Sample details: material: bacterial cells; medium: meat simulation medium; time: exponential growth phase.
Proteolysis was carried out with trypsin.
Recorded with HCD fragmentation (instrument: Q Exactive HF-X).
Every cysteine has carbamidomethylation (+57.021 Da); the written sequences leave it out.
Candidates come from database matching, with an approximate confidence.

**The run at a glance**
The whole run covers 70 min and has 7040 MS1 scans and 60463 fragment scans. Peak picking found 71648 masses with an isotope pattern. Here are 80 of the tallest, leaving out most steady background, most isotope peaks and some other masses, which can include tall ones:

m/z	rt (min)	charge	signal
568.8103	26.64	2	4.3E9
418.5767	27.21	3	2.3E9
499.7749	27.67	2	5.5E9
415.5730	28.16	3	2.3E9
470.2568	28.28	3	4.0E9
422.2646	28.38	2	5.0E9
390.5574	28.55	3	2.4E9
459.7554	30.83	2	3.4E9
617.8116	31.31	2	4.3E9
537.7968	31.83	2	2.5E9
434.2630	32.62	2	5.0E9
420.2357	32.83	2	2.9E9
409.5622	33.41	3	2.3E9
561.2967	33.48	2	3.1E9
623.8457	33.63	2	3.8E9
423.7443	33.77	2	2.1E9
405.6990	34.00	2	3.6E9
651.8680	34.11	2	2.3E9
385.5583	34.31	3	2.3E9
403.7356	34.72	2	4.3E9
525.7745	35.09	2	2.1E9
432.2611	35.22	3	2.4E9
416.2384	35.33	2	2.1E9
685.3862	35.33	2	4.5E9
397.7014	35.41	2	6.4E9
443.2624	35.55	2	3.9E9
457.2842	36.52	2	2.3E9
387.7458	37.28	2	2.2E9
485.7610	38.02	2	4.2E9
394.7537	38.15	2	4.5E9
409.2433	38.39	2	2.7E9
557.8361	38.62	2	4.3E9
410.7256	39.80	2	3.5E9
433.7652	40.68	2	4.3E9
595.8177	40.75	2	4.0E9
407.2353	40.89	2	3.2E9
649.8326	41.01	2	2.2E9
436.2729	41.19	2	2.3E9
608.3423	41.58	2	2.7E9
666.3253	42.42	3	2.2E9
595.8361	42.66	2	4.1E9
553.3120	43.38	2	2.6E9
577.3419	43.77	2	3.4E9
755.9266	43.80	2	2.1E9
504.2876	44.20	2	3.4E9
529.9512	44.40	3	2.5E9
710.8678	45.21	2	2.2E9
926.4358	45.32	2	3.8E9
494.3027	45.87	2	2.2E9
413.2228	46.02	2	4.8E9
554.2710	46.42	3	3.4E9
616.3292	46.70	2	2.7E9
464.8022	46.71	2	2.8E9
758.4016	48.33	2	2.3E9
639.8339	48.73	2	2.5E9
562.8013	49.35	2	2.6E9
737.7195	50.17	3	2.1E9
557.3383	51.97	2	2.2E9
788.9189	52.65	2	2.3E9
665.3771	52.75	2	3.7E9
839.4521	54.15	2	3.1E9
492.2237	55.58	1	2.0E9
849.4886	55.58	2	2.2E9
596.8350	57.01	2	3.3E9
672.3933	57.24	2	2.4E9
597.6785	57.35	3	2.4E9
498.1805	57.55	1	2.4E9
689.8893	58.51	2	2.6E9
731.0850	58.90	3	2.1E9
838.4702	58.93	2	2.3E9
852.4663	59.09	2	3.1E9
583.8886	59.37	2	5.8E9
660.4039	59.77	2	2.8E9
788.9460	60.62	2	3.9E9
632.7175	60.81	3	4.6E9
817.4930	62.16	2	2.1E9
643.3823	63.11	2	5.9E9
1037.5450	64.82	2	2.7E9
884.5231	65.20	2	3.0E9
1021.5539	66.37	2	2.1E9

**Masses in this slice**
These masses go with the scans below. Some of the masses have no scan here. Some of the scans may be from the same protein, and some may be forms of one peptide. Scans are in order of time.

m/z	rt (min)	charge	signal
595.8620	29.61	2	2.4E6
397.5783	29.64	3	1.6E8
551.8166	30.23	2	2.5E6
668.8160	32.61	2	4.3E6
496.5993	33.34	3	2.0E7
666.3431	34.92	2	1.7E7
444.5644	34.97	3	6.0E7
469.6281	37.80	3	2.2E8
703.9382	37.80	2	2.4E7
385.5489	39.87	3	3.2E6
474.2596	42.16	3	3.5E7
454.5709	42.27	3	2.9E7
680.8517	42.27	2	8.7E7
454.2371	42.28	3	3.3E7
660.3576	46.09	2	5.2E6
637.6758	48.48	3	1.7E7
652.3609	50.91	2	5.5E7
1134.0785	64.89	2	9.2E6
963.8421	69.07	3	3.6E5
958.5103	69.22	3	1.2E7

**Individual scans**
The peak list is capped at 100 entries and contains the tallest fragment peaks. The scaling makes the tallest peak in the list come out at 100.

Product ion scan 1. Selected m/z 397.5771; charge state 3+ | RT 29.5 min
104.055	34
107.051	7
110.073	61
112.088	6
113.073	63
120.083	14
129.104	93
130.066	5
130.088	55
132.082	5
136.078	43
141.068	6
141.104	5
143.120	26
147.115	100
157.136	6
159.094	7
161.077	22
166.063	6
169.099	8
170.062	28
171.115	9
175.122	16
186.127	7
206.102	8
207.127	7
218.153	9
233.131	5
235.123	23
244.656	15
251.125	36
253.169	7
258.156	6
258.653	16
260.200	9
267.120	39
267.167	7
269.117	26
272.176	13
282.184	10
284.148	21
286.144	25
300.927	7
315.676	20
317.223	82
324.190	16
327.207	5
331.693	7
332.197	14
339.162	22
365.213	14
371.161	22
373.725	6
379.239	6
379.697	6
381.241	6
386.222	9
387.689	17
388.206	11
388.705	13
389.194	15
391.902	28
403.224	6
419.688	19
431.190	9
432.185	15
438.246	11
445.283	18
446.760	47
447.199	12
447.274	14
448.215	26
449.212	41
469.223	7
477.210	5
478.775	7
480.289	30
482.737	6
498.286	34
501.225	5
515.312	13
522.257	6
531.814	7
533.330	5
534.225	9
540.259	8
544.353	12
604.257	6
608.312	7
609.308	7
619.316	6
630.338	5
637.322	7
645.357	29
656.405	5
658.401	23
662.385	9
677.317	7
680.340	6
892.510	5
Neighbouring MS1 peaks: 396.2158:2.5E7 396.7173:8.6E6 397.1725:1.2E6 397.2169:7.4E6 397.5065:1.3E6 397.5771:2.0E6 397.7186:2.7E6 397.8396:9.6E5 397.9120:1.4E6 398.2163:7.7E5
Leading candidate: KGIPHNVLNAK (99%)
From: Protein translocase subunit SecA (secA, A0A1D2LTI2)
Explained peaks:
y1 147.115
y2 218.153
y3 332.197
y4 445.283
y5 544.353
y6 658.401
y8 892.510
y8(2+) 446.760
y10(2+) 531.814
b2 186.127
b5 533.330
b5(2+) 267.167
b6(2+) 324.190
b7(2+) 373.725
y1-H2O 129.104
y1-NH3 130.088
y8-NH3(2+) 438.246
b2-NH3 169.099
b3-NH3 282.184
b3-H2O(2+) 141.104
b4-NH3 379.239
b5-H2O 515.312
b5-NH3(2+) 258.653
b6-NH3(2+) 315.676
b7-NH3(2+) 365.213
b9-NH3(2+) 478.775
prec-NH3(3+) 391.902
int NVL 327.207
imm. H 110.073

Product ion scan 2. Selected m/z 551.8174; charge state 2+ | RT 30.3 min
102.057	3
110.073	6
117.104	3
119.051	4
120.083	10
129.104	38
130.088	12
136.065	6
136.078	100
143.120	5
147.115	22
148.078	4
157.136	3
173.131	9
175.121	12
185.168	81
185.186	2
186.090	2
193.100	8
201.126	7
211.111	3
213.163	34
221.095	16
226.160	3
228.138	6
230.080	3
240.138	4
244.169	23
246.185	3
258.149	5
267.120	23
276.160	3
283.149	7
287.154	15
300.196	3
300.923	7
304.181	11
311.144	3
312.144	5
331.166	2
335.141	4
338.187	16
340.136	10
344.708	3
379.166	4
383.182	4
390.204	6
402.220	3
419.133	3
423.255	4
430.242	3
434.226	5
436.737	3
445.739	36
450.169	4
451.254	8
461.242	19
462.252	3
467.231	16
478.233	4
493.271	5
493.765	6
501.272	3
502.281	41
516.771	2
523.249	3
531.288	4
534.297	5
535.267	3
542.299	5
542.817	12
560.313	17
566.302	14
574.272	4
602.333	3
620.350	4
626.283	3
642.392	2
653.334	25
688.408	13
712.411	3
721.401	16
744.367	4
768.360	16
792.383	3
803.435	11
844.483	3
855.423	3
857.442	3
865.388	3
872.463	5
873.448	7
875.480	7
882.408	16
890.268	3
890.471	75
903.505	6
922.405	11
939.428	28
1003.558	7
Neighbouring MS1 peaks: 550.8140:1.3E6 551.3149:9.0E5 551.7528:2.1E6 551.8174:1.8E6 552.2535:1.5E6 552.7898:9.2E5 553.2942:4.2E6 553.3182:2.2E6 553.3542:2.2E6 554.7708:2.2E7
Leading candidate: no confident match

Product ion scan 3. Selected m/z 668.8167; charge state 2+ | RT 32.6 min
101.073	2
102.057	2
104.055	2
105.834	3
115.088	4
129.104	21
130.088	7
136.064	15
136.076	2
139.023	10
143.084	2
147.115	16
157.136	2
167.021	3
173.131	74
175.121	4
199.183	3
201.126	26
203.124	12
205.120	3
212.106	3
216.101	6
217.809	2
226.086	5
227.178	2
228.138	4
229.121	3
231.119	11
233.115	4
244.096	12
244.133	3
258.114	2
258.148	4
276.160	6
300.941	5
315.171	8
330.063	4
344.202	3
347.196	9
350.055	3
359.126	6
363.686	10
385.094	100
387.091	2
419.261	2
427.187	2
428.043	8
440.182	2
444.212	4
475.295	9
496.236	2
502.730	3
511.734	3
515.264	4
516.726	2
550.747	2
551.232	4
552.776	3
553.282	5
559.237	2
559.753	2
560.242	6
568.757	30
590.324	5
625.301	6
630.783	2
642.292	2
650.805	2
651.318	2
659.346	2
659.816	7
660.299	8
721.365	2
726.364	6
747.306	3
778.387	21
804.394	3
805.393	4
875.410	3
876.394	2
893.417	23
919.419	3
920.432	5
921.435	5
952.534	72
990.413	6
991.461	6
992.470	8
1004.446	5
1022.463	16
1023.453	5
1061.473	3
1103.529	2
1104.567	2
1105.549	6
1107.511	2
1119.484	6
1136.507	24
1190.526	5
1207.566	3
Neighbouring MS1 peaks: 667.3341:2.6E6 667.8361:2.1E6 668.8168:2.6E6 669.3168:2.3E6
Leading candidate: SLNEDGMDKAEK (99%)
From: Protein translocase subunit SecA (secA, A0A1D2LTI2)
Explained peaks:
y1 147.115
y2 276.160
y3 347.196
y4 475.295
y5 590.324
y6 721.365
y7 778.387
y8 893.417
y9 1022.463
y9(2+) 511.734
y10 1136.507
y10(2+) 568.757
y11(2+) 625.301
b2 201.126
b3 315.171
b4 444.212
b7 747.306
b10 1061.473
b11 1190.526
y1-H2O 129.104
y1-NH3 130.088
y2-H2O 258.148
y8-H2O 875.410
y8-NH3 876.394
y9-H2O 1004.446
y9-H2O(2+) 502.730
y10-NH3 1119.484
y10-H2O(2+) 559.753
y10-NH3(2+) 560.242
b4-NH3 427.187
a2 173.131
prec-H2O(2+) 659.816
prec-NH3(2+) 660.299
int NE-CO 216.101
int NE-H2O 226.086
int LN 228.138
int NE 244.096
int DK 244.133
int NED 359.126
imm. E 102.057
imm. M 104.055

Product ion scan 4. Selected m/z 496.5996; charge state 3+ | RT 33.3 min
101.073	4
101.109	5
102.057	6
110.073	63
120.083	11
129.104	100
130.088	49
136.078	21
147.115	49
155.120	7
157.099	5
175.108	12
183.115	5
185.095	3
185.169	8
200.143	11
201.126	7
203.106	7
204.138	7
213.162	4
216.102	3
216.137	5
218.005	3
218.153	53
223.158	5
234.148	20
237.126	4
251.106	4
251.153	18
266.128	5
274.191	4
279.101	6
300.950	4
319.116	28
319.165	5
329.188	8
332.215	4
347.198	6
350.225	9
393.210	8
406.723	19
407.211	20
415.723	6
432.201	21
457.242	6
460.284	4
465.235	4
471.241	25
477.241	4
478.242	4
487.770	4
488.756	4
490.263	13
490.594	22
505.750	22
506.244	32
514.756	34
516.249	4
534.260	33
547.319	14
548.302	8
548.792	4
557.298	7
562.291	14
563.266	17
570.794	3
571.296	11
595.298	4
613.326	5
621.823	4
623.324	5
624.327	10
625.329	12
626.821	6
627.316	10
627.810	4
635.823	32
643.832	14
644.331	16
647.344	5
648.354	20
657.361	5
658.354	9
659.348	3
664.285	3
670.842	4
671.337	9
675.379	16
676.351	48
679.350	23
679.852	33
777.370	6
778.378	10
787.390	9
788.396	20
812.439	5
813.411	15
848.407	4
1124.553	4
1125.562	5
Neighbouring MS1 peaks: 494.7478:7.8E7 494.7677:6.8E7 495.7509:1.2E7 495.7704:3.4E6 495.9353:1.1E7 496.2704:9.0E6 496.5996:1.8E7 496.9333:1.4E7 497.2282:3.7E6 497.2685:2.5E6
Leading candidate: RFSDGLHQSLEAK (99%)
From: Protein translocase subunit SecA (secA, A0A1D2LTI2)
Explained peaks:
y1 147.115
y2 218.153
y3 347.198
y4 460.284
y5 547.319
y6 675.379
y7 812.439
y7(2+) 406.723
b4 506.244
b5 563.266
b6 676.351
b7 813.411
b7(2+) 407.211
b8(2+) 471.241
b9(2+) 514.756
b10(2+) 571.296
b11(2+) 635.823
b12(2+) 671.337
y1-H2O 129.104
y1-NH3 130.088
y2-H2O 200.143
y2-NH3 201.126
y3-H2O 329.188
y6-H2O 657.361
y6-NH3 658.354
b9-H2O(2+) 505.750
b10-H2O(2+) 562.291
b11-H2O(2+) 626.821
a6 648.354
prec-H2O(3+) 490.594
int QS 216.102
int LH-CO 223.158
int LH 251.153
int HQ 266.128
imm. Q 101.073
imm. K 101.109
imm. E 102.057
imm. H 110.073
imm. F 120.083

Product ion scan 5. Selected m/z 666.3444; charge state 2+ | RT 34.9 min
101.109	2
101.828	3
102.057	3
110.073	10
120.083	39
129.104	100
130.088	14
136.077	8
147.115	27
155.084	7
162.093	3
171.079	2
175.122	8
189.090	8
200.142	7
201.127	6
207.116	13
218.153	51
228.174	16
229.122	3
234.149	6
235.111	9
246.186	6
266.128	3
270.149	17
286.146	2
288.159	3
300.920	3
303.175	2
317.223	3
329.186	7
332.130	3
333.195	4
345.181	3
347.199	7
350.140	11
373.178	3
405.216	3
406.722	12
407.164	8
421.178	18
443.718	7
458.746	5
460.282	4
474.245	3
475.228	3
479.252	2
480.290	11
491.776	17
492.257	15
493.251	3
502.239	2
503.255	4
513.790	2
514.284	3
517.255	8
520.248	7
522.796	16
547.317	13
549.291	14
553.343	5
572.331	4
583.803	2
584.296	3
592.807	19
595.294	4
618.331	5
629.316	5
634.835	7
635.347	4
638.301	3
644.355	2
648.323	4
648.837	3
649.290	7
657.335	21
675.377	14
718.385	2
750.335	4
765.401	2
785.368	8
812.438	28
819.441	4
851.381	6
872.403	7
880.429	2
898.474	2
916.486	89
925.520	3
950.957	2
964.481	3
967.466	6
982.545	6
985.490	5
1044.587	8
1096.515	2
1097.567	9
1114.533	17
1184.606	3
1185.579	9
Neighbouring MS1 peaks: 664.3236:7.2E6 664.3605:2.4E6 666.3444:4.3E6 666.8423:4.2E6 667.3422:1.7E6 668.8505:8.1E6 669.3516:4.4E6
Compared with scan 4, this peptide measures about 156.10 Da lighter. Recurring here: that scan's y1, y2, y3, y4, y5, y6, y7 and y7(2+). Shifted by that mass, divided by the ion's charge: scan 4's b4 to 350.140 (b3 here), b5 to 407.164 (b4 here), b6 to 520.248 (b5 here), b10(2+) to 493.251 (b9(2+) here).
Leading candidate: FSDGLHQSLEAK (99%)
From: Protein translocase subunit SecA (secA, A0A1D2LTI2)
Explained peaks:
y1 147.115
y2 218.153
y3 347.199
y4 460.282
y5 547.317
y6 675.377
y7 812.438
y7(2+) 406.722
y8 925.520
y9 982.545
y9(2+) 491.776
y10 1097.567
y10(2+) 549.291
y11 1184.606
y11(2+) 592.807
b2 235.111
b3 350.140
b4 407.164
b5 520.248
b7 785.368
b8 872.403
b9 985.490
b9(2+) 493.251
b10 1114.533
b11 1185.579
y1-H2O 129.104
y1-NH3 130.088
y2-H2O 200.142
y2-NH3 201.127
y3-H2O 329.186
y11-H2O(2+) 583.803
y11-NH3(2+) 584.296
b3-H2O 332.130
b5-H2O 502.239
b10-H2O 1096.515
a2 207.116
prec-H2O(2+) 657.335
int HQ 266.128
int DGL 286.146
int SDGL 373.178
imm. K 101.109
imm. E 102.057
imm. H 110.073
imm. F 120.083

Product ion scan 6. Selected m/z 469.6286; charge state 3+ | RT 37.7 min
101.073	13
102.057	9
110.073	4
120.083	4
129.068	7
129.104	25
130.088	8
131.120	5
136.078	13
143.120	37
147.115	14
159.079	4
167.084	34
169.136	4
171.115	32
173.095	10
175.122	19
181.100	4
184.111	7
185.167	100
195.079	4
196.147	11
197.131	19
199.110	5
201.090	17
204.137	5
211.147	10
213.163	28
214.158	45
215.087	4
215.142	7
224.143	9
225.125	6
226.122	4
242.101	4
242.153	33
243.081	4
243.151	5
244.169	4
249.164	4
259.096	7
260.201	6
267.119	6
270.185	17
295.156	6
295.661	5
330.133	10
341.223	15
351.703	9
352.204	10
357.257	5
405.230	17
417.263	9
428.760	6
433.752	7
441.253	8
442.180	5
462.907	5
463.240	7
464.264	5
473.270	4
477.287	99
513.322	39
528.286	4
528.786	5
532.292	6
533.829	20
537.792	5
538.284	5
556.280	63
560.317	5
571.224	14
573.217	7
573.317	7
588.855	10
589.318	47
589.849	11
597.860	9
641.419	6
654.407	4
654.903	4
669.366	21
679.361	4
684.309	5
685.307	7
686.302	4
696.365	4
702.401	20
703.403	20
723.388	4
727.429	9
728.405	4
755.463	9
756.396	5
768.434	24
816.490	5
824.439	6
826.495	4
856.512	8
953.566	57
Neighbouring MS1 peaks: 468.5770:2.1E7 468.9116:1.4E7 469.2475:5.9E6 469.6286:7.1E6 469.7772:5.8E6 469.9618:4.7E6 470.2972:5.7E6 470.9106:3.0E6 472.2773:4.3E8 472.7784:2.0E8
Leading candidate: VIQIPTNKPIQR (99%)
From: Protein translocase subunit SecA (secA, A0A1D2LTI2)
Explained peaks:
y1 175.122
y4 513.322
y5 641.419
y6 755.463
y7 856.512
y7(2+) 428.760
y8 953.566
y8(2+) 477.287
y9(2+) 533.829
y10(2+) 597.860
y11(2+) 654.407
b2 213.163
b3 341.223
y10-H2O(2+) 588.855
a2 185.167
int PTNK 441.253
imm. Q 101.073
y11(2+)+i 654.903

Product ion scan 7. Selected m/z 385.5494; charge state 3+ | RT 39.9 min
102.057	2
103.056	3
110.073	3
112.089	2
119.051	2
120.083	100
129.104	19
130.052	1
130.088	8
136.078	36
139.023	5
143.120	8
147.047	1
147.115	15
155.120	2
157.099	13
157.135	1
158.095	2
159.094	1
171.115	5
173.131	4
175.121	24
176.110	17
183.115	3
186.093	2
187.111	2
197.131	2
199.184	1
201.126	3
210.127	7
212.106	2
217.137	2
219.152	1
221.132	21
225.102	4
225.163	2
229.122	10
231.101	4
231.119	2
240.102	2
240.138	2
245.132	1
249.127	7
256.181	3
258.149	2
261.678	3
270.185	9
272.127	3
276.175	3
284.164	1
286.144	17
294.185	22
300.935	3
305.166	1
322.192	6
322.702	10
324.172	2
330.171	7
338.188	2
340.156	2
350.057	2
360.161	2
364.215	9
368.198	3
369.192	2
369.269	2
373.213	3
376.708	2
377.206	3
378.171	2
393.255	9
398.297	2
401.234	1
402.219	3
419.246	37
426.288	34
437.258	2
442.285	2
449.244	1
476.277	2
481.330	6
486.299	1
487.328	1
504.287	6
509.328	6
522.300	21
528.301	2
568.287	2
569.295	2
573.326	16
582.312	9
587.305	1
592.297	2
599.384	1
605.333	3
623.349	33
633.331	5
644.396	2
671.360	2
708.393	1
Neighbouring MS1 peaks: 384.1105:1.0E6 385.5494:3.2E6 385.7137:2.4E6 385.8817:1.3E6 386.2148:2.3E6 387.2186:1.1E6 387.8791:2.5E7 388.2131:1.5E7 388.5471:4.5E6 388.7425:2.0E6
Leading candidate: RVLGM[+15.9949]YPFR (99%)
From: Protein translocase subunit SecA (secA, A0A1D2LTI2)
Explained peaks:
y1 175.121
y2 322.192
y3 419.246
y3(2+) 210.127
y4 582.312
b2 256.181
b3 369.269
b4 426.288
b5 573.326
y1-NH3 158.095
y2-NH3 305.166
y3-H2O 401.234
y3-NH3 402.219
b5-CH4SO 509.328
prec-CH4SO(3+) 364.215
int VLG 270.185
imm. R-NH3 112.089
imm. F 120.083
imm. Y 136.078

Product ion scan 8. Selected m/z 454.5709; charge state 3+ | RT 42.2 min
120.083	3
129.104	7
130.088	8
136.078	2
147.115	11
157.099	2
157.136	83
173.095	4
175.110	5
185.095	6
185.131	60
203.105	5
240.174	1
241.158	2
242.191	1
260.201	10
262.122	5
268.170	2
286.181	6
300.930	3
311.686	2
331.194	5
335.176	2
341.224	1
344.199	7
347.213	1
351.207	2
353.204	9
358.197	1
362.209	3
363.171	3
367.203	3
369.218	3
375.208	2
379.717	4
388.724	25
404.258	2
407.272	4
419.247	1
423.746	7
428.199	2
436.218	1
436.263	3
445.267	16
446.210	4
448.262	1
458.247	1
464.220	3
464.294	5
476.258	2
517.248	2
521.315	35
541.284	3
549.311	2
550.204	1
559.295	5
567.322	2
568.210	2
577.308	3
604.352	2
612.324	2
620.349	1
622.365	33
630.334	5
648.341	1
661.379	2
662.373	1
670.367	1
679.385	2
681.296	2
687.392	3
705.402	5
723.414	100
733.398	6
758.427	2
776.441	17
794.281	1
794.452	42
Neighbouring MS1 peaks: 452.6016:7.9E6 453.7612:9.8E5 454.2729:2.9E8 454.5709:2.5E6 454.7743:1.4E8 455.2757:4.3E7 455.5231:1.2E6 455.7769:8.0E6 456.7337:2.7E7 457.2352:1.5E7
Leading candidate: EDHADLIYGSIK selected as M+1 (75%)
From: Protein translocase subunit SecA (secA, A0A1D2LTI2), if the peptide is right
Explained peaks:
y1 147.115
y2 260.201
y4 404.258
y5 567.322
b5 568.210
b6 681.296
y1-H2O 129.104
y1-NH3 130.088
y2-H2O 242.191
y5-H2O 549.311
b5-H2O 550.204
imm. Y 136.078

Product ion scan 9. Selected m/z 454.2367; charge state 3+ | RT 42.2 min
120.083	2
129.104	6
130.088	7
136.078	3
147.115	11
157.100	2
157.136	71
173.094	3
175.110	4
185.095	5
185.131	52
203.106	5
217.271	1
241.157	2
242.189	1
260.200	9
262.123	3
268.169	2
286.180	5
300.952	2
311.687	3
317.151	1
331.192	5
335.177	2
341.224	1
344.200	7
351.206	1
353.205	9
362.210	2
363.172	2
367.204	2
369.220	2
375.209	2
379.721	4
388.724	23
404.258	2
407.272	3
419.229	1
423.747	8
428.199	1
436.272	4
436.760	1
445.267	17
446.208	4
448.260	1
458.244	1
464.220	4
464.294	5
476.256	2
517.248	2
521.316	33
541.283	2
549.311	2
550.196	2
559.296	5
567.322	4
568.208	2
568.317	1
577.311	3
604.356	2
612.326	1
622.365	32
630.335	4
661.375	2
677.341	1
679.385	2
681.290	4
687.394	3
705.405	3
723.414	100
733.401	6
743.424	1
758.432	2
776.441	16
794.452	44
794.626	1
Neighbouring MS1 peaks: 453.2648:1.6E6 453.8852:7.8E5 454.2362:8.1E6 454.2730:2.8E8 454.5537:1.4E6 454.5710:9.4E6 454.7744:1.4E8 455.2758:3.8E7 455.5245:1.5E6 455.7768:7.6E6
Leading candidate: EDHADLIYGSIK (90%)
From: Protein translocase subunit SecA (secA, A0A1D2LTI2)
Explained peaks:
y1 147.115
y2 260.200
y4 404.258
y5 567.322
b5 568.208
b6 681.290
y1-H2O 129.104
y1-NH3 130.088
y2-H2O 242.189
y5-H2O 549.311
b5-H2O 550.196
imm. Y 136.078
Another precursor seems to contribute: LATTGGFLK (2+), giving b2 185.131, b3 286.180, y3 407.272, y4 464.294, y5 521.316, y6 622.365, y7 723.414, y8 794.452

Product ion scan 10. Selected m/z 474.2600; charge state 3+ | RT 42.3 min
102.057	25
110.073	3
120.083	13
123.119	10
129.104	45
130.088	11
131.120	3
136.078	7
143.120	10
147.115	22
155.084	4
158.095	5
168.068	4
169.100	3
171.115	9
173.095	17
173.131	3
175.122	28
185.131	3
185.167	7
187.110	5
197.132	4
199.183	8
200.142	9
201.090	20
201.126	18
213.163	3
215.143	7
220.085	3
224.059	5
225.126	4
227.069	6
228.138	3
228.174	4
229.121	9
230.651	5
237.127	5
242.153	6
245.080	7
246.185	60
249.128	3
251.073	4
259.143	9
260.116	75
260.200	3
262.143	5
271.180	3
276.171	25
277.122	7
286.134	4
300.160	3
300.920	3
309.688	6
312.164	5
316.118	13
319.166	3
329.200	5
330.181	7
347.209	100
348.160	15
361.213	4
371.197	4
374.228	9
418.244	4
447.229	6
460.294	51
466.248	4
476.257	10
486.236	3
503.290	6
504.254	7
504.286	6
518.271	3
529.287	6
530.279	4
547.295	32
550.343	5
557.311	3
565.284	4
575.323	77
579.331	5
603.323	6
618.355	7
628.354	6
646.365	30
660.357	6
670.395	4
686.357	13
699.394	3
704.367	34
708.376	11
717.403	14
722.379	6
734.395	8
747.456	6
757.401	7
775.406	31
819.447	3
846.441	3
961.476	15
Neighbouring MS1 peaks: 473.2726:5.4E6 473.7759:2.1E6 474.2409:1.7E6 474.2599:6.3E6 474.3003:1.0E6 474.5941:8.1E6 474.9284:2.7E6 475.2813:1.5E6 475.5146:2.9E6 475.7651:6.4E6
Leading candidate: AKFEAVAEDIATR (98%)
From: Protein translocase subunit SecA (secA, A0A1D2LTI2)
Explained peaks:
y1 175.122
y2 276.171
y4 460.294
y4(2+) 230.651
y5 575.323
y6 704.367
y7 775.406
b2 200.142
b3 347.209
b4 476.257
b5 547.295
b6 646.365
b7 717.403
b8 846.441
b9 961.476
y1-NH3 158.095
y2-NH3 259.143
y5-H2O 557.311
y6-H2O 686.357
y7-H2O 757.401
b3-H2O 329.200
b5-H2O 529.287
b6-H2O 628.354
b7-H2O 699.394
int AV-CO 143.120
int AT-H2O 155.084
int AV 171.115
int AT 173.095
int IA 185.131
int EA 201.090
int DI-CO 201.126
int ED-H2O 227.069
int DI 229.121
int AVA 242.153
int ED 245.080
int FE-CO 249.128
int FE 277.122
int EAV 300.160
int AED 316.118
int FEA 348.160
int EAVA 371.197
int FEAV 447.229
imm. E 102.057
imm. F 120.083

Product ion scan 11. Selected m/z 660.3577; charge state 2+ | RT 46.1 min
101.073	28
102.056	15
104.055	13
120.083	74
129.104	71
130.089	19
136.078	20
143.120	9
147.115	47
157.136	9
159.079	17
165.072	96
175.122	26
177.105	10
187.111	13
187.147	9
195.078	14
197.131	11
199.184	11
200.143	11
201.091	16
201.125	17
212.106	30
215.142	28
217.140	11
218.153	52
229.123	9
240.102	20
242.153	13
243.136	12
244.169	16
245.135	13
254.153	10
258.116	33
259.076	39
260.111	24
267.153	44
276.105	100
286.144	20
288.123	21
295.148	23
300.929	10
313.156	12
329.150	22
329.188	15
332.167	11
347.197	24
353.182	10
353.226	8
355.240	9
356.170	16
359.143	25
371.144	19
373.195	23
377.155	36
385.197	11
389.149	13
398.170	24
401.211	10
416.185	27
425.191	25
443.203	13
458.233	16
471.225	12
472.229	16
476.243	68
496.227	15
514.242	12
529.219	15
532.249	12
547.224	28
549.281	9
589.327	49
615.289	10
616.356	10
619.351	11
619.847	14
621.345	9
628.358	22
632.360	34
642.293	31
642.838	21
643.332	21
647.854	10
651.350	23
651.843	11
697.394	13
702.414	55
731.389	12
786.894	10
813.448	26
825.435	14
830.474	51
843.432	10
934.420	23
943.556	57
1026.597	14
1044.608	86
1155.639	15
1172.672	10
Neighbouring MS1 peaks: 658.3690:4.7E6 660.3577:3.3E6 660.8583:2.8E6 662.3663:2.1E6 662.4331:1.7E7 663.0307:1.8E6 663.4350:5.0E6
Leading candidate: M[+15.9949]QTLQLIEEAK (99%)
From: Cytidine deaminase (cdd, A0A1D2LUU6)
Explained peaks:
y1 147.115
y2 218.153
y3 347.197
y4 476.243
y5 589.327
y6 702.414
y7 830.474
y8 943.556
y9 1044.608
y10 1172.672
b2 276.105
b3 377.155
b6 731.389
y1-H2O 129.104
y1-NH3 130.089
y2-H2O 200.143
y2-NH3 201.125
y3-H2O 329.188
y4-H2O 458.233
y7-NH3 813.448
y9-H2O 1026.597
y10-NH3 1155.639
b2-CH4SO 212.106
b2-NH3 259.076
b3-CH4SO 313.156
b3-H2O 359.143
b4-H2O 472.229
prec-CH4SO(2+) 628.358
prec-H2O(2+) 651.350
prec-NH3(2+) 651.843
int LQL 355.240
imm. Q 101.073
imm. E 102.056
imm. M 104.055

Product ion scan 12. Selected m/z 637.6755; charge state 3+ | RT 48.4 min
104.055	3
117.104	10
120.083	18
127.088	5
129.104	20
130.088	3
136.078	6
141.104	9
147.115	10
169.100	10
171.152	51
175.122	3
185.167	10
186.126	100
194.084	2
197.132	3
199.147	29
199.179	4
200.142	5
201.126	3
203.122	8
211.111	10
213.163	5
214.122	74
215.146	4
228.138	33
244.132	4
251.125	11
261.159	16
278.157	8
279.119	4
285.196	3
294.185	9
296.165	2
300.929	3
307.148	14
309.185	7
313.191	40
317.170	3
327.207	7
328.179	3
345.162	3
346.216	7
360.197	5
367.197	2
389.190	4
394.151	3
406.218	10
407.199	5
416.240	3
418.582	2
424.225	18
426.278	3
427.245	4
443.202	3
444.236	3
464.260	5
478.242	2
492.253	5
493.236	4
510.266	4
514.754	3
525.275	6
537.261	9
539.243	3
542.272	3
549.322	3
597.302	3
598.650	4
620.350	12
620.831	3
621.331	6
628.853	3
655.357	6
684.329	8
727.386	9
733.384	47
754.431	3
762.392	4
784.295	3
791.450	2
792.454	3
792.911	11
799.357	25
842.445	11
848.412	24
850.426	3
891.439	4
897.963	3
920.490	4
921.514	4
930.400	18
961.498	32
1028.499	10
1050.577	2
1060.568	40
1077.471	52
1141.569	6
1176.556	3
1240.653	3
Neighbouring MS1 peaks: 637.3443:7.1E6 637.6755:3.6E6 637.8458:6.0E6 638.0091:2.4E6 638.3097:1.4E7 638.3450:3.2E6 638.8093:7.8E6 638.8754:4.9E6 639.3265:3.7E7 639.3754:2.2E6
Leading candidate: VQVMGGVVLHEGNIAEMK (99%)
From: Protein translocase subunit SecA (secA, A0A1D2LTI2)
Explained peaks:
y1 147.115
y2 278.157
y3 407.199
y4 478.242
y5(2+) 296.165
y7 762.392
y8 891.439
y9 1028.499
y9(2+) 514.754
y11 1240.653
y11(2+) 620.831
y14(2+) 727.386
y15(2+) 792.911
y16(2+) 842.445
b2 228.138
b3 327.207
y1-H2O 129.104
y1-NH3 130.088
y3-H2O 389.190
y17-NH3(2+) 897.963
b2-NH3 211.111
a2 200.142
imm. M 104.055
Another precursor seems to contribute: VVFMDSSTDFK (2+), giving b2 199.147, y2 294.185, b3 346.216, y4 510.266, y6 684.329, y7 799.357, y8 930.400, y9 1077.471

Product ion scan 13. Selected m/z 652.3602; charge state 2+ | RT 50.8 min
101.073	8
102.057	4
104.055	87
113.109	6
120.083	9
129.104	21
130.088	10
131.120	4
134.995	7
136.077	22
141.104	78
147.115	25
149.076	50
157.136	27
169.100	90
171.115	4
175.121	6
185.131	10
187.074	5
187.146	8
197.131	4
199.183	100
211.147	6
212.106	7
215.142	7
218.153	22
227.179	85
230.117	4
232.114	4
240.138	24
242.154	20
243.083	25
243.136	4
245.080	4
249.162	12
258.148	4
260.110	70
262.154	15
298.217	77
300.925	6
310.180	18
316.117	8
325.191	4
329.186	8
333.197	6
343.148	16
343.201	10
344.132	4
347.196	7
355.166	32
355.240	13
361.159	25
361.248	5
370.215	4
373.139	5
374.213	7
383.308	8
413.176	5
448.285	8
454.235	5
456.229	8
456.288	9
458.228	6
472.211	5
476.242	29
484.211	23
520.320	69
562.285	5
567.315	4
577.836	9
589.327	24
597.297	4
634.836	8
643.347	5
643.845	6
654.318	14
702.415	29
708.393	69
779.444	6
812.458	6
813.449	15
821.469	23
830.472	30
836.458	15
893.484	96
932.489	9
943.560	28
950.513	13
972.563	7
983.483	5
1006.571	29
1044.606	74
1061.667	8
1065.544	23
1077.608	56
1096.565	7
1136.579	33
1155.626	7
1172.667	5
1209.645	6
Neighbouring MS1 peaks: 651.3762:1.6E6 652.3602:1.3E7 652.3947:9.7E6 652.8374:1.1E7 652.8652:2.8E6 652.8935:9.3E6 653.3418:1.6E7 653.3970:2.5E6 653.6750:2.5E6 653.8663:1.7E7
Against scan 11, this peptide measures about 16.00 Da lighter. Recurring here: that scan's y3, y4, y5, y6, y7, y8, y9 and y10. Moved by the same mass: scan 11's b2 to 260.110, b3 to 361.159.
Leading candidate: MQTLQLIEEAK (99%)
From: Cytidine deaminase (cdd, A0A1D2LUU6)
Explained peaks:
y1 147.115
y2 218.153
y3 347.196
y4 476.242
y5 589.327
y6 702.415
y7 830.472
y8 943.560
y9 1044.606
y10 1172.667
b2 260.110
b3 361.159
y1-H2O 129.104
y1-NH3 130.088
y3-H2O 329.186
y4-H2O 458.228
y7-H2O 812.458
y7-NH3 813.449
y10-H2O(2+) 577.836
b2-NH3 243.083
b3-H2O 343.148
b3-NH3 344.132
b4-H2O 456.229
a2 232.114
prec-H2O(2+) 643.347
prec-NH3(2+) 643.845
int QTL-H2O 325.191
int QTL 343.201
int LQL 355.240
int TLQL 456.288
imm. Q 101.073
imm. E 102.057
imm. M 104.055
Another precursor seems to contribute: LIAIGGAPYSTLK (2+), giving b2 227.179, b3 298.217, y3 361.248, y4 448.285, y7 779.444, y8 836.458, y9 893.484, y10 1006.571, y11 1077.608

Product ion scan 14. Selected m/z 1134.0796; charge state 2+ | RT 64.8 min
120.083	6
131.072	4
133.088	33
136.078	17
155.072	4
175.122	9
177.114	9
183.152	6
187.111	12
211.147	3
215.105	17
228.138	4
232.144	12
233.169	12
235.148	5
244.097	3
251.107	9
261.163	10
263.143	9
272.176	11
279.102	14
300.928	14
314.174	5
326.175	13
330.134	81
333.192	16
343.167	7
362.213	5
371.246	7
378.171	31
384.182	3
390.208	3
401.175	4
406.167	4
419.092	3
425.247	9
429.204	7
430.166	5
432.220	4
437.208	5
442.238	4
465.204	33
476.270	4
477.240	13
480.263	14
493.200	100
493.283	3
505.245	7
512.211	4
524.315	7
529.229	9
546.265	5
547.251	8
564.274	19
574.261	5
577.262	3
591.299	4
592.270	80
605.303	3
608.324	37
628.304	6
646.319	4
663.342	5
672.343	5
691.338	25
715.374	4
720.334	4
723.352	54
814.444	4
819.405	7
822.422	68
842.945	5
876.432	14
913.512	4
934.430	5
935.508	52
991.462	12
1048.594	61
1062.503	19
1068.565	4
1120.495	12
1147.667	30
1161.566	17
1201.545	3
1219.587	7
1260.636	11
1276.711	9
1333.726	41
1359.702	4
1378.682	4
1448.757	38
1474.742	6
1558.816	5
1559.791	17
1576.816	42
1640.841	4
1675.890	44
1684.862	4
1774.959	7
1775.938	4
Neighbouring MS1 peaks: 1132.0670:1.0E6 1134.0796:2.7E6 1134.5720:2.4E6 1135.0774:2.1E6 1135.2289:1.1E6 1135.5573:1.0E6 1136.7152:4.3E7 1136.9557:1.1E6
Leading candidate: DVDYVVQDGEVLIVDQFTGR (99%)
From: Protein translocase subunit SecA (secA, A0A1D2LTI2)
Explained peaks:
y1 175.122
y2 232.144
y3 333.192
y4 480.263
y5 608.324
y6 723.352
y7 822.422
y8 935.508
y9 1048.594
y10 1147.667
y11 1276.711
y12 1333.726
y13 1448.757
y14 1576.816
y15 1675.890
y16 1774.959
b2 215.105
b3 330.134
b4 493.200
b5 592.270
b6 691.338
b7 819.405
b8 934.430
b10 1120.495
y5-NH3 591.299
y14-H2O 1558.816
y14-NH3 1559.791
b5-H2O 574.261
b11-H2O 1201.545
a2 187.111
a4 465.204
a5 564.274
a6 663.342
int VQ 228.138
int YV-CO 235.148
int QD 244.097
int DY-CO 251.107
int YV 263.143
int DY 279.102
int VQD 343.167
int YVV 362.213
int VDY 378.171
int DGEV 401.175
int QDGE 430.166
int VVQD 442.238
int VDYV 477.240
imm. F 120.083
imm. Y 136.078

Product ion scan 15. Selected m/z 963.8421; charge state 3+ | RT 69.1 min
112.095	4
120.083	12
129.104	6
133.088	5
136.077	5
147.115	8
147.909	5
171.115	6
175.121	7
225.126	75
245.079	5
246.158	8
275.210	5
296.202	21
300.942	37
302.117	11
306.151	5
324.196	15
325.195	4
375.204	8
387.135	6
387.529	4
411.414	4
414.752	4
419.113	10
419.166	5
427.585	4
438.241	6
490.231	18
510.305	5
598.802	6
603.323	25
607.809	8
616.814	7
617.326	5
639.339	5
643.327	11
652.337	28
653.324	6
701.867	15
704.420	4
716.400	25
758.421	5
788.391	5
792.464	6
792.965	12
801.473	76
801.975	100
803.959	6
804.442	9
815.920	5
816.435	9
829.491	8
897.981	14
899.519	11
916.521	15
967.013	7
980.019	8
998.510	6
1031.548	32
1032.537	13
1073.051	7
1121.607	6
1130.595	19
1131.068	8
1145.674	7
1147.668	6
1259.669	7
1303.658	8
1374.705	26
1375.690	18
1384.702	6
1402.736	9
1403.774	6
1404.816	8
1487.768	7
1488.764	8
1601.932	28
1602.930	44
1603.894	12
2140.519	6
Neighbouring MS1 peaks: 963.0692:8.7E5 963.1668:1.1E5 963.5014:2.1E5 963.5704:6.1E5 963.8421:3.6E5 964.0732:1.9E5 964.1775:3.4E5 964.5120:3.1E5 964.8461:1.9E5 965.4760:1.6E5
Leading candidate: EQM[+15.9949]VQRPLSFAVIDEVDSILIDEAR (99%)
From: Protein translocase subunit SecA (secA, A0A1D2LTI2)
Explained peaks:
y1 175.121
y2 246.158
y3 375.204
y4 490.231
y5 603.323
y6 716.400
y7 829.491
y8 916.521
y9 1031.548
y11 1259.669
y12 1374.705
y13 1487.768
b6 788.391
b8 998.510
b10(2+) 616.814
b11 1303.658
b11(2+) 652.337
b12 1402.736
b12(2+) 701.867
b13(2+) 758.421
b14(2+) 815.920
b3-H2O 387.135
b10-H2O(2+) 607.809
b11-H2O(2+) 643.327
b12-H2O 1384.702
imm. F 120.083
y13+i 1488.764

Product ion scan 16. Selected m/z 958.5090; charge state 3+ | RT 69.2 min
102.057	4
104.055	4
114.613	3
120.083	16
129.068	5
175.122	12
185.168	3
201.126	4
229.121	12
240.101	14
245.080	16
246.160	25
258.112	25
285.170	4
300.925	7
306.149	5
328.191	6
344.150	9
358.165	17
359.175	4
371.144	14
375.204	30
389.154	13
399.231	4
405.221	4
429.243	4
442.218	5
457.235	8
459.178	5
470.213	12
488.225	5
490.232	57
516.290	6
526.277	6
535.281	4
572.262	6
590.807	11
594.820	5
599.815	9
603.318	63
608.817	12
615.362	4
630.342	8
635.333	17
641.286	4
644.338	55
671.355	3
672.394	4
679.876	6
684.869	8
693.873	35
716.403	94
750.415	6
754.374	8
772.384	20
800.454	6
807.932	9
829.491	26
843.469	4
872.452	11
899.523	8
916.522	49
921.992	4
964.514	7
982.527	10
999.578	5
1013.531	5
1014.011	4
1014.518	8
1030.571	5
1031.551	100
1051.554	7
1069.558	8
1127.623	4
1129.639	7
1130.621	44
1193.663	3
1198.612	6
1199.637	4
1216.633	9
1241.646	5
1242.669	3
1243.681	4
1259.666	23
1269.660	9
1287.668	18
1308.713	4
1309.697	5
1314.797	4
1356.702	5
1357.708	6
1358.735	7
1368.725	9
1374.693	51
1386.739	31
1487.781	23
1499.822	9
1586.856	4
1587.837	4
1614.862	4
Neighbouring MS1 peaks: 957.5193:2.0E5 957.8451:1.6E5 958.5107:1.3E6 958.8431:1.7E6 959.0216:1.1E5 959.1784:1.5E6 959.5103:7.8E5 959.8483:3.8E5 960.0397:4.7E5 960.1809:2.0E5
Compared with scan 15, the neutral mass is about 16.00 Da lighter. Recurring here: that scan's y5, y6, y7, y8, y9, y11, y12 and y13. Moved by the same mass, divided by the ion's charge: that scan's b6 to 772.384, b8 to 982.527, b10(2+) to 608.817, b11 to 1287.668, b11(2+) to 644.338.
Leading candidate: EQMVQRPLSFAVIDEVDSILIDEAR (99%)
From: Protein translocase subunit SecA (secA, A0A1D2LTI2)
Explained peaks:
y1 175.122
y2 246.160
y3 375.204
y4 490.232
y5 603.318
y6 716.403
y7 829.491
y8 916.522
y9 1031.551
y10 1130.621
y11 1259.666
y11(2+) 630.342
y12 1374.693
y13 1487.781
y14 1586.856
y23(2+) 1308.713
b2 258.112
b3 389.154
b4 488.225
b6 772.384
b8 982.527
b9 1069.558
b9(2+) 535.281
b10 1216.633
b10(2+) 608.817
b11 1287.668
b11(2+) 644.338
b12 1386.739
b12(2+) 693.873
b13 1499.822
b13(2+) 750.415
b14 1614.862
b14(2+) 807.932
b15(2+) 872.452
b16(2+) 921.992
y9-H2O 1013.531
y9-NH3 1014.518
y11-H2O 1241.646
b2-H2O 240.101
b3-H2O 371.144
b4-H2O 470.213
b6-H2O 754.374
b8-H2O 964.514
b9-H2O(2+) 526.277
b10-H2O 1198.612
b10-H2O(2+) 599.815
b11-H2O 1269.660
b11-H2O(2+) 635.333
b12-H2O 1368.725
b12-H2O(2+) 684.869
b18-H2O(2+) 1014.011
a1 102.057
a12 1358.735
int LS 201.126
int ID 229.121
int DE 245.080
int QR 285.170
int SFA 306.149
int VID 328.191
int DEV 344.150
int IDE 358.165
int AVID 399.231
int SFAV 405.221
int DSIL 429.243
int VIDE 457.235
int DEVD 459.178
int PLSFA 516.290
int PLSFAV 615.362
imm. M 104.055
imm. F 120.083

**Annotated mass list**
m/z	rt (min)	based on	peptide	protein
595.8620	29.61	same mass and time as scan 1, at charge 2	KGIPHNVLNAK	secA
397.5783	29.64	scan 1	KGIPHNVLNAK	secA
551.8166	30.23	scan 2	unknown	-
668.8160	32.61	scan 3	SLNEDGMDKAEK	secA
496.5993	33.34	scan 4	RFSDGLHQSLEAK	secA
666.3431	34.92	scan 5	FSDGLHQSLEAK	secA
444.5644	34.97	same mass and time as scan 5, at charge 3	FSDGLHQSLEAK	secA
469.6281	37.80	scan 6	VIQIPTNKPIQR	secA
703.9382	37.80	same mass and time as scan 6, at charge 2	VIQIPTNKPIQR	secA
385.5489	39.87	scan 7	RVLGM[+15.9949]YPFR	secA
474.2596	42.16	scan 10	AKFEAVAEDIATR	secA
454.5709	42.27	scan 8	EDHADLIYGSIK selected as M+1 (uncertain)	secA, if the peptide is right
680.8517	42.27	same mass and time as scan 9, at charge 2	EDHADLIYGSIK	secA
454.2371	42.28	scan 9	EDHADLIYGSIK	secA
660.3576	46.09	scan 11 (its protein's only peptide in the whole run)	M[+15.9949]QTLQLIEEAK	cdd (rests on one peptide)
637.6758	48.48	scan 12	VQVMGGVVLHEGNIAEMK	secA
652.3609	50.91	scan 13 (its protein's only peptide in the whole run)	MQTLQLIEEAK	cdd (rests on one peptide)
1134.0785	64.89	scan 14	DVDYVVQDGEVLIVDQFTGR	secA
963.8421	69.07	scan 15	EQM[+15.9949]VQRPLSFAVIDEVDSILIDEAR	secA
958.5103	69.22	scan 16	EQMVQRPLSFAVIDEVDSILIDEAR	secA

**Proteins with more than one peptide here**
- Scans 1, 3, 4, 5, 6, 7, 9, 10, 12, 14, 15 and 16: 11 peptides of Protein translocase subunit SecA (secA, A0A1D2LTI2). These scans cover residues 75-101, 194-218, 259-270, 302-321, 327-339, 388-424 and 451-461 of its 836 residues. Scan 8 may belong here too.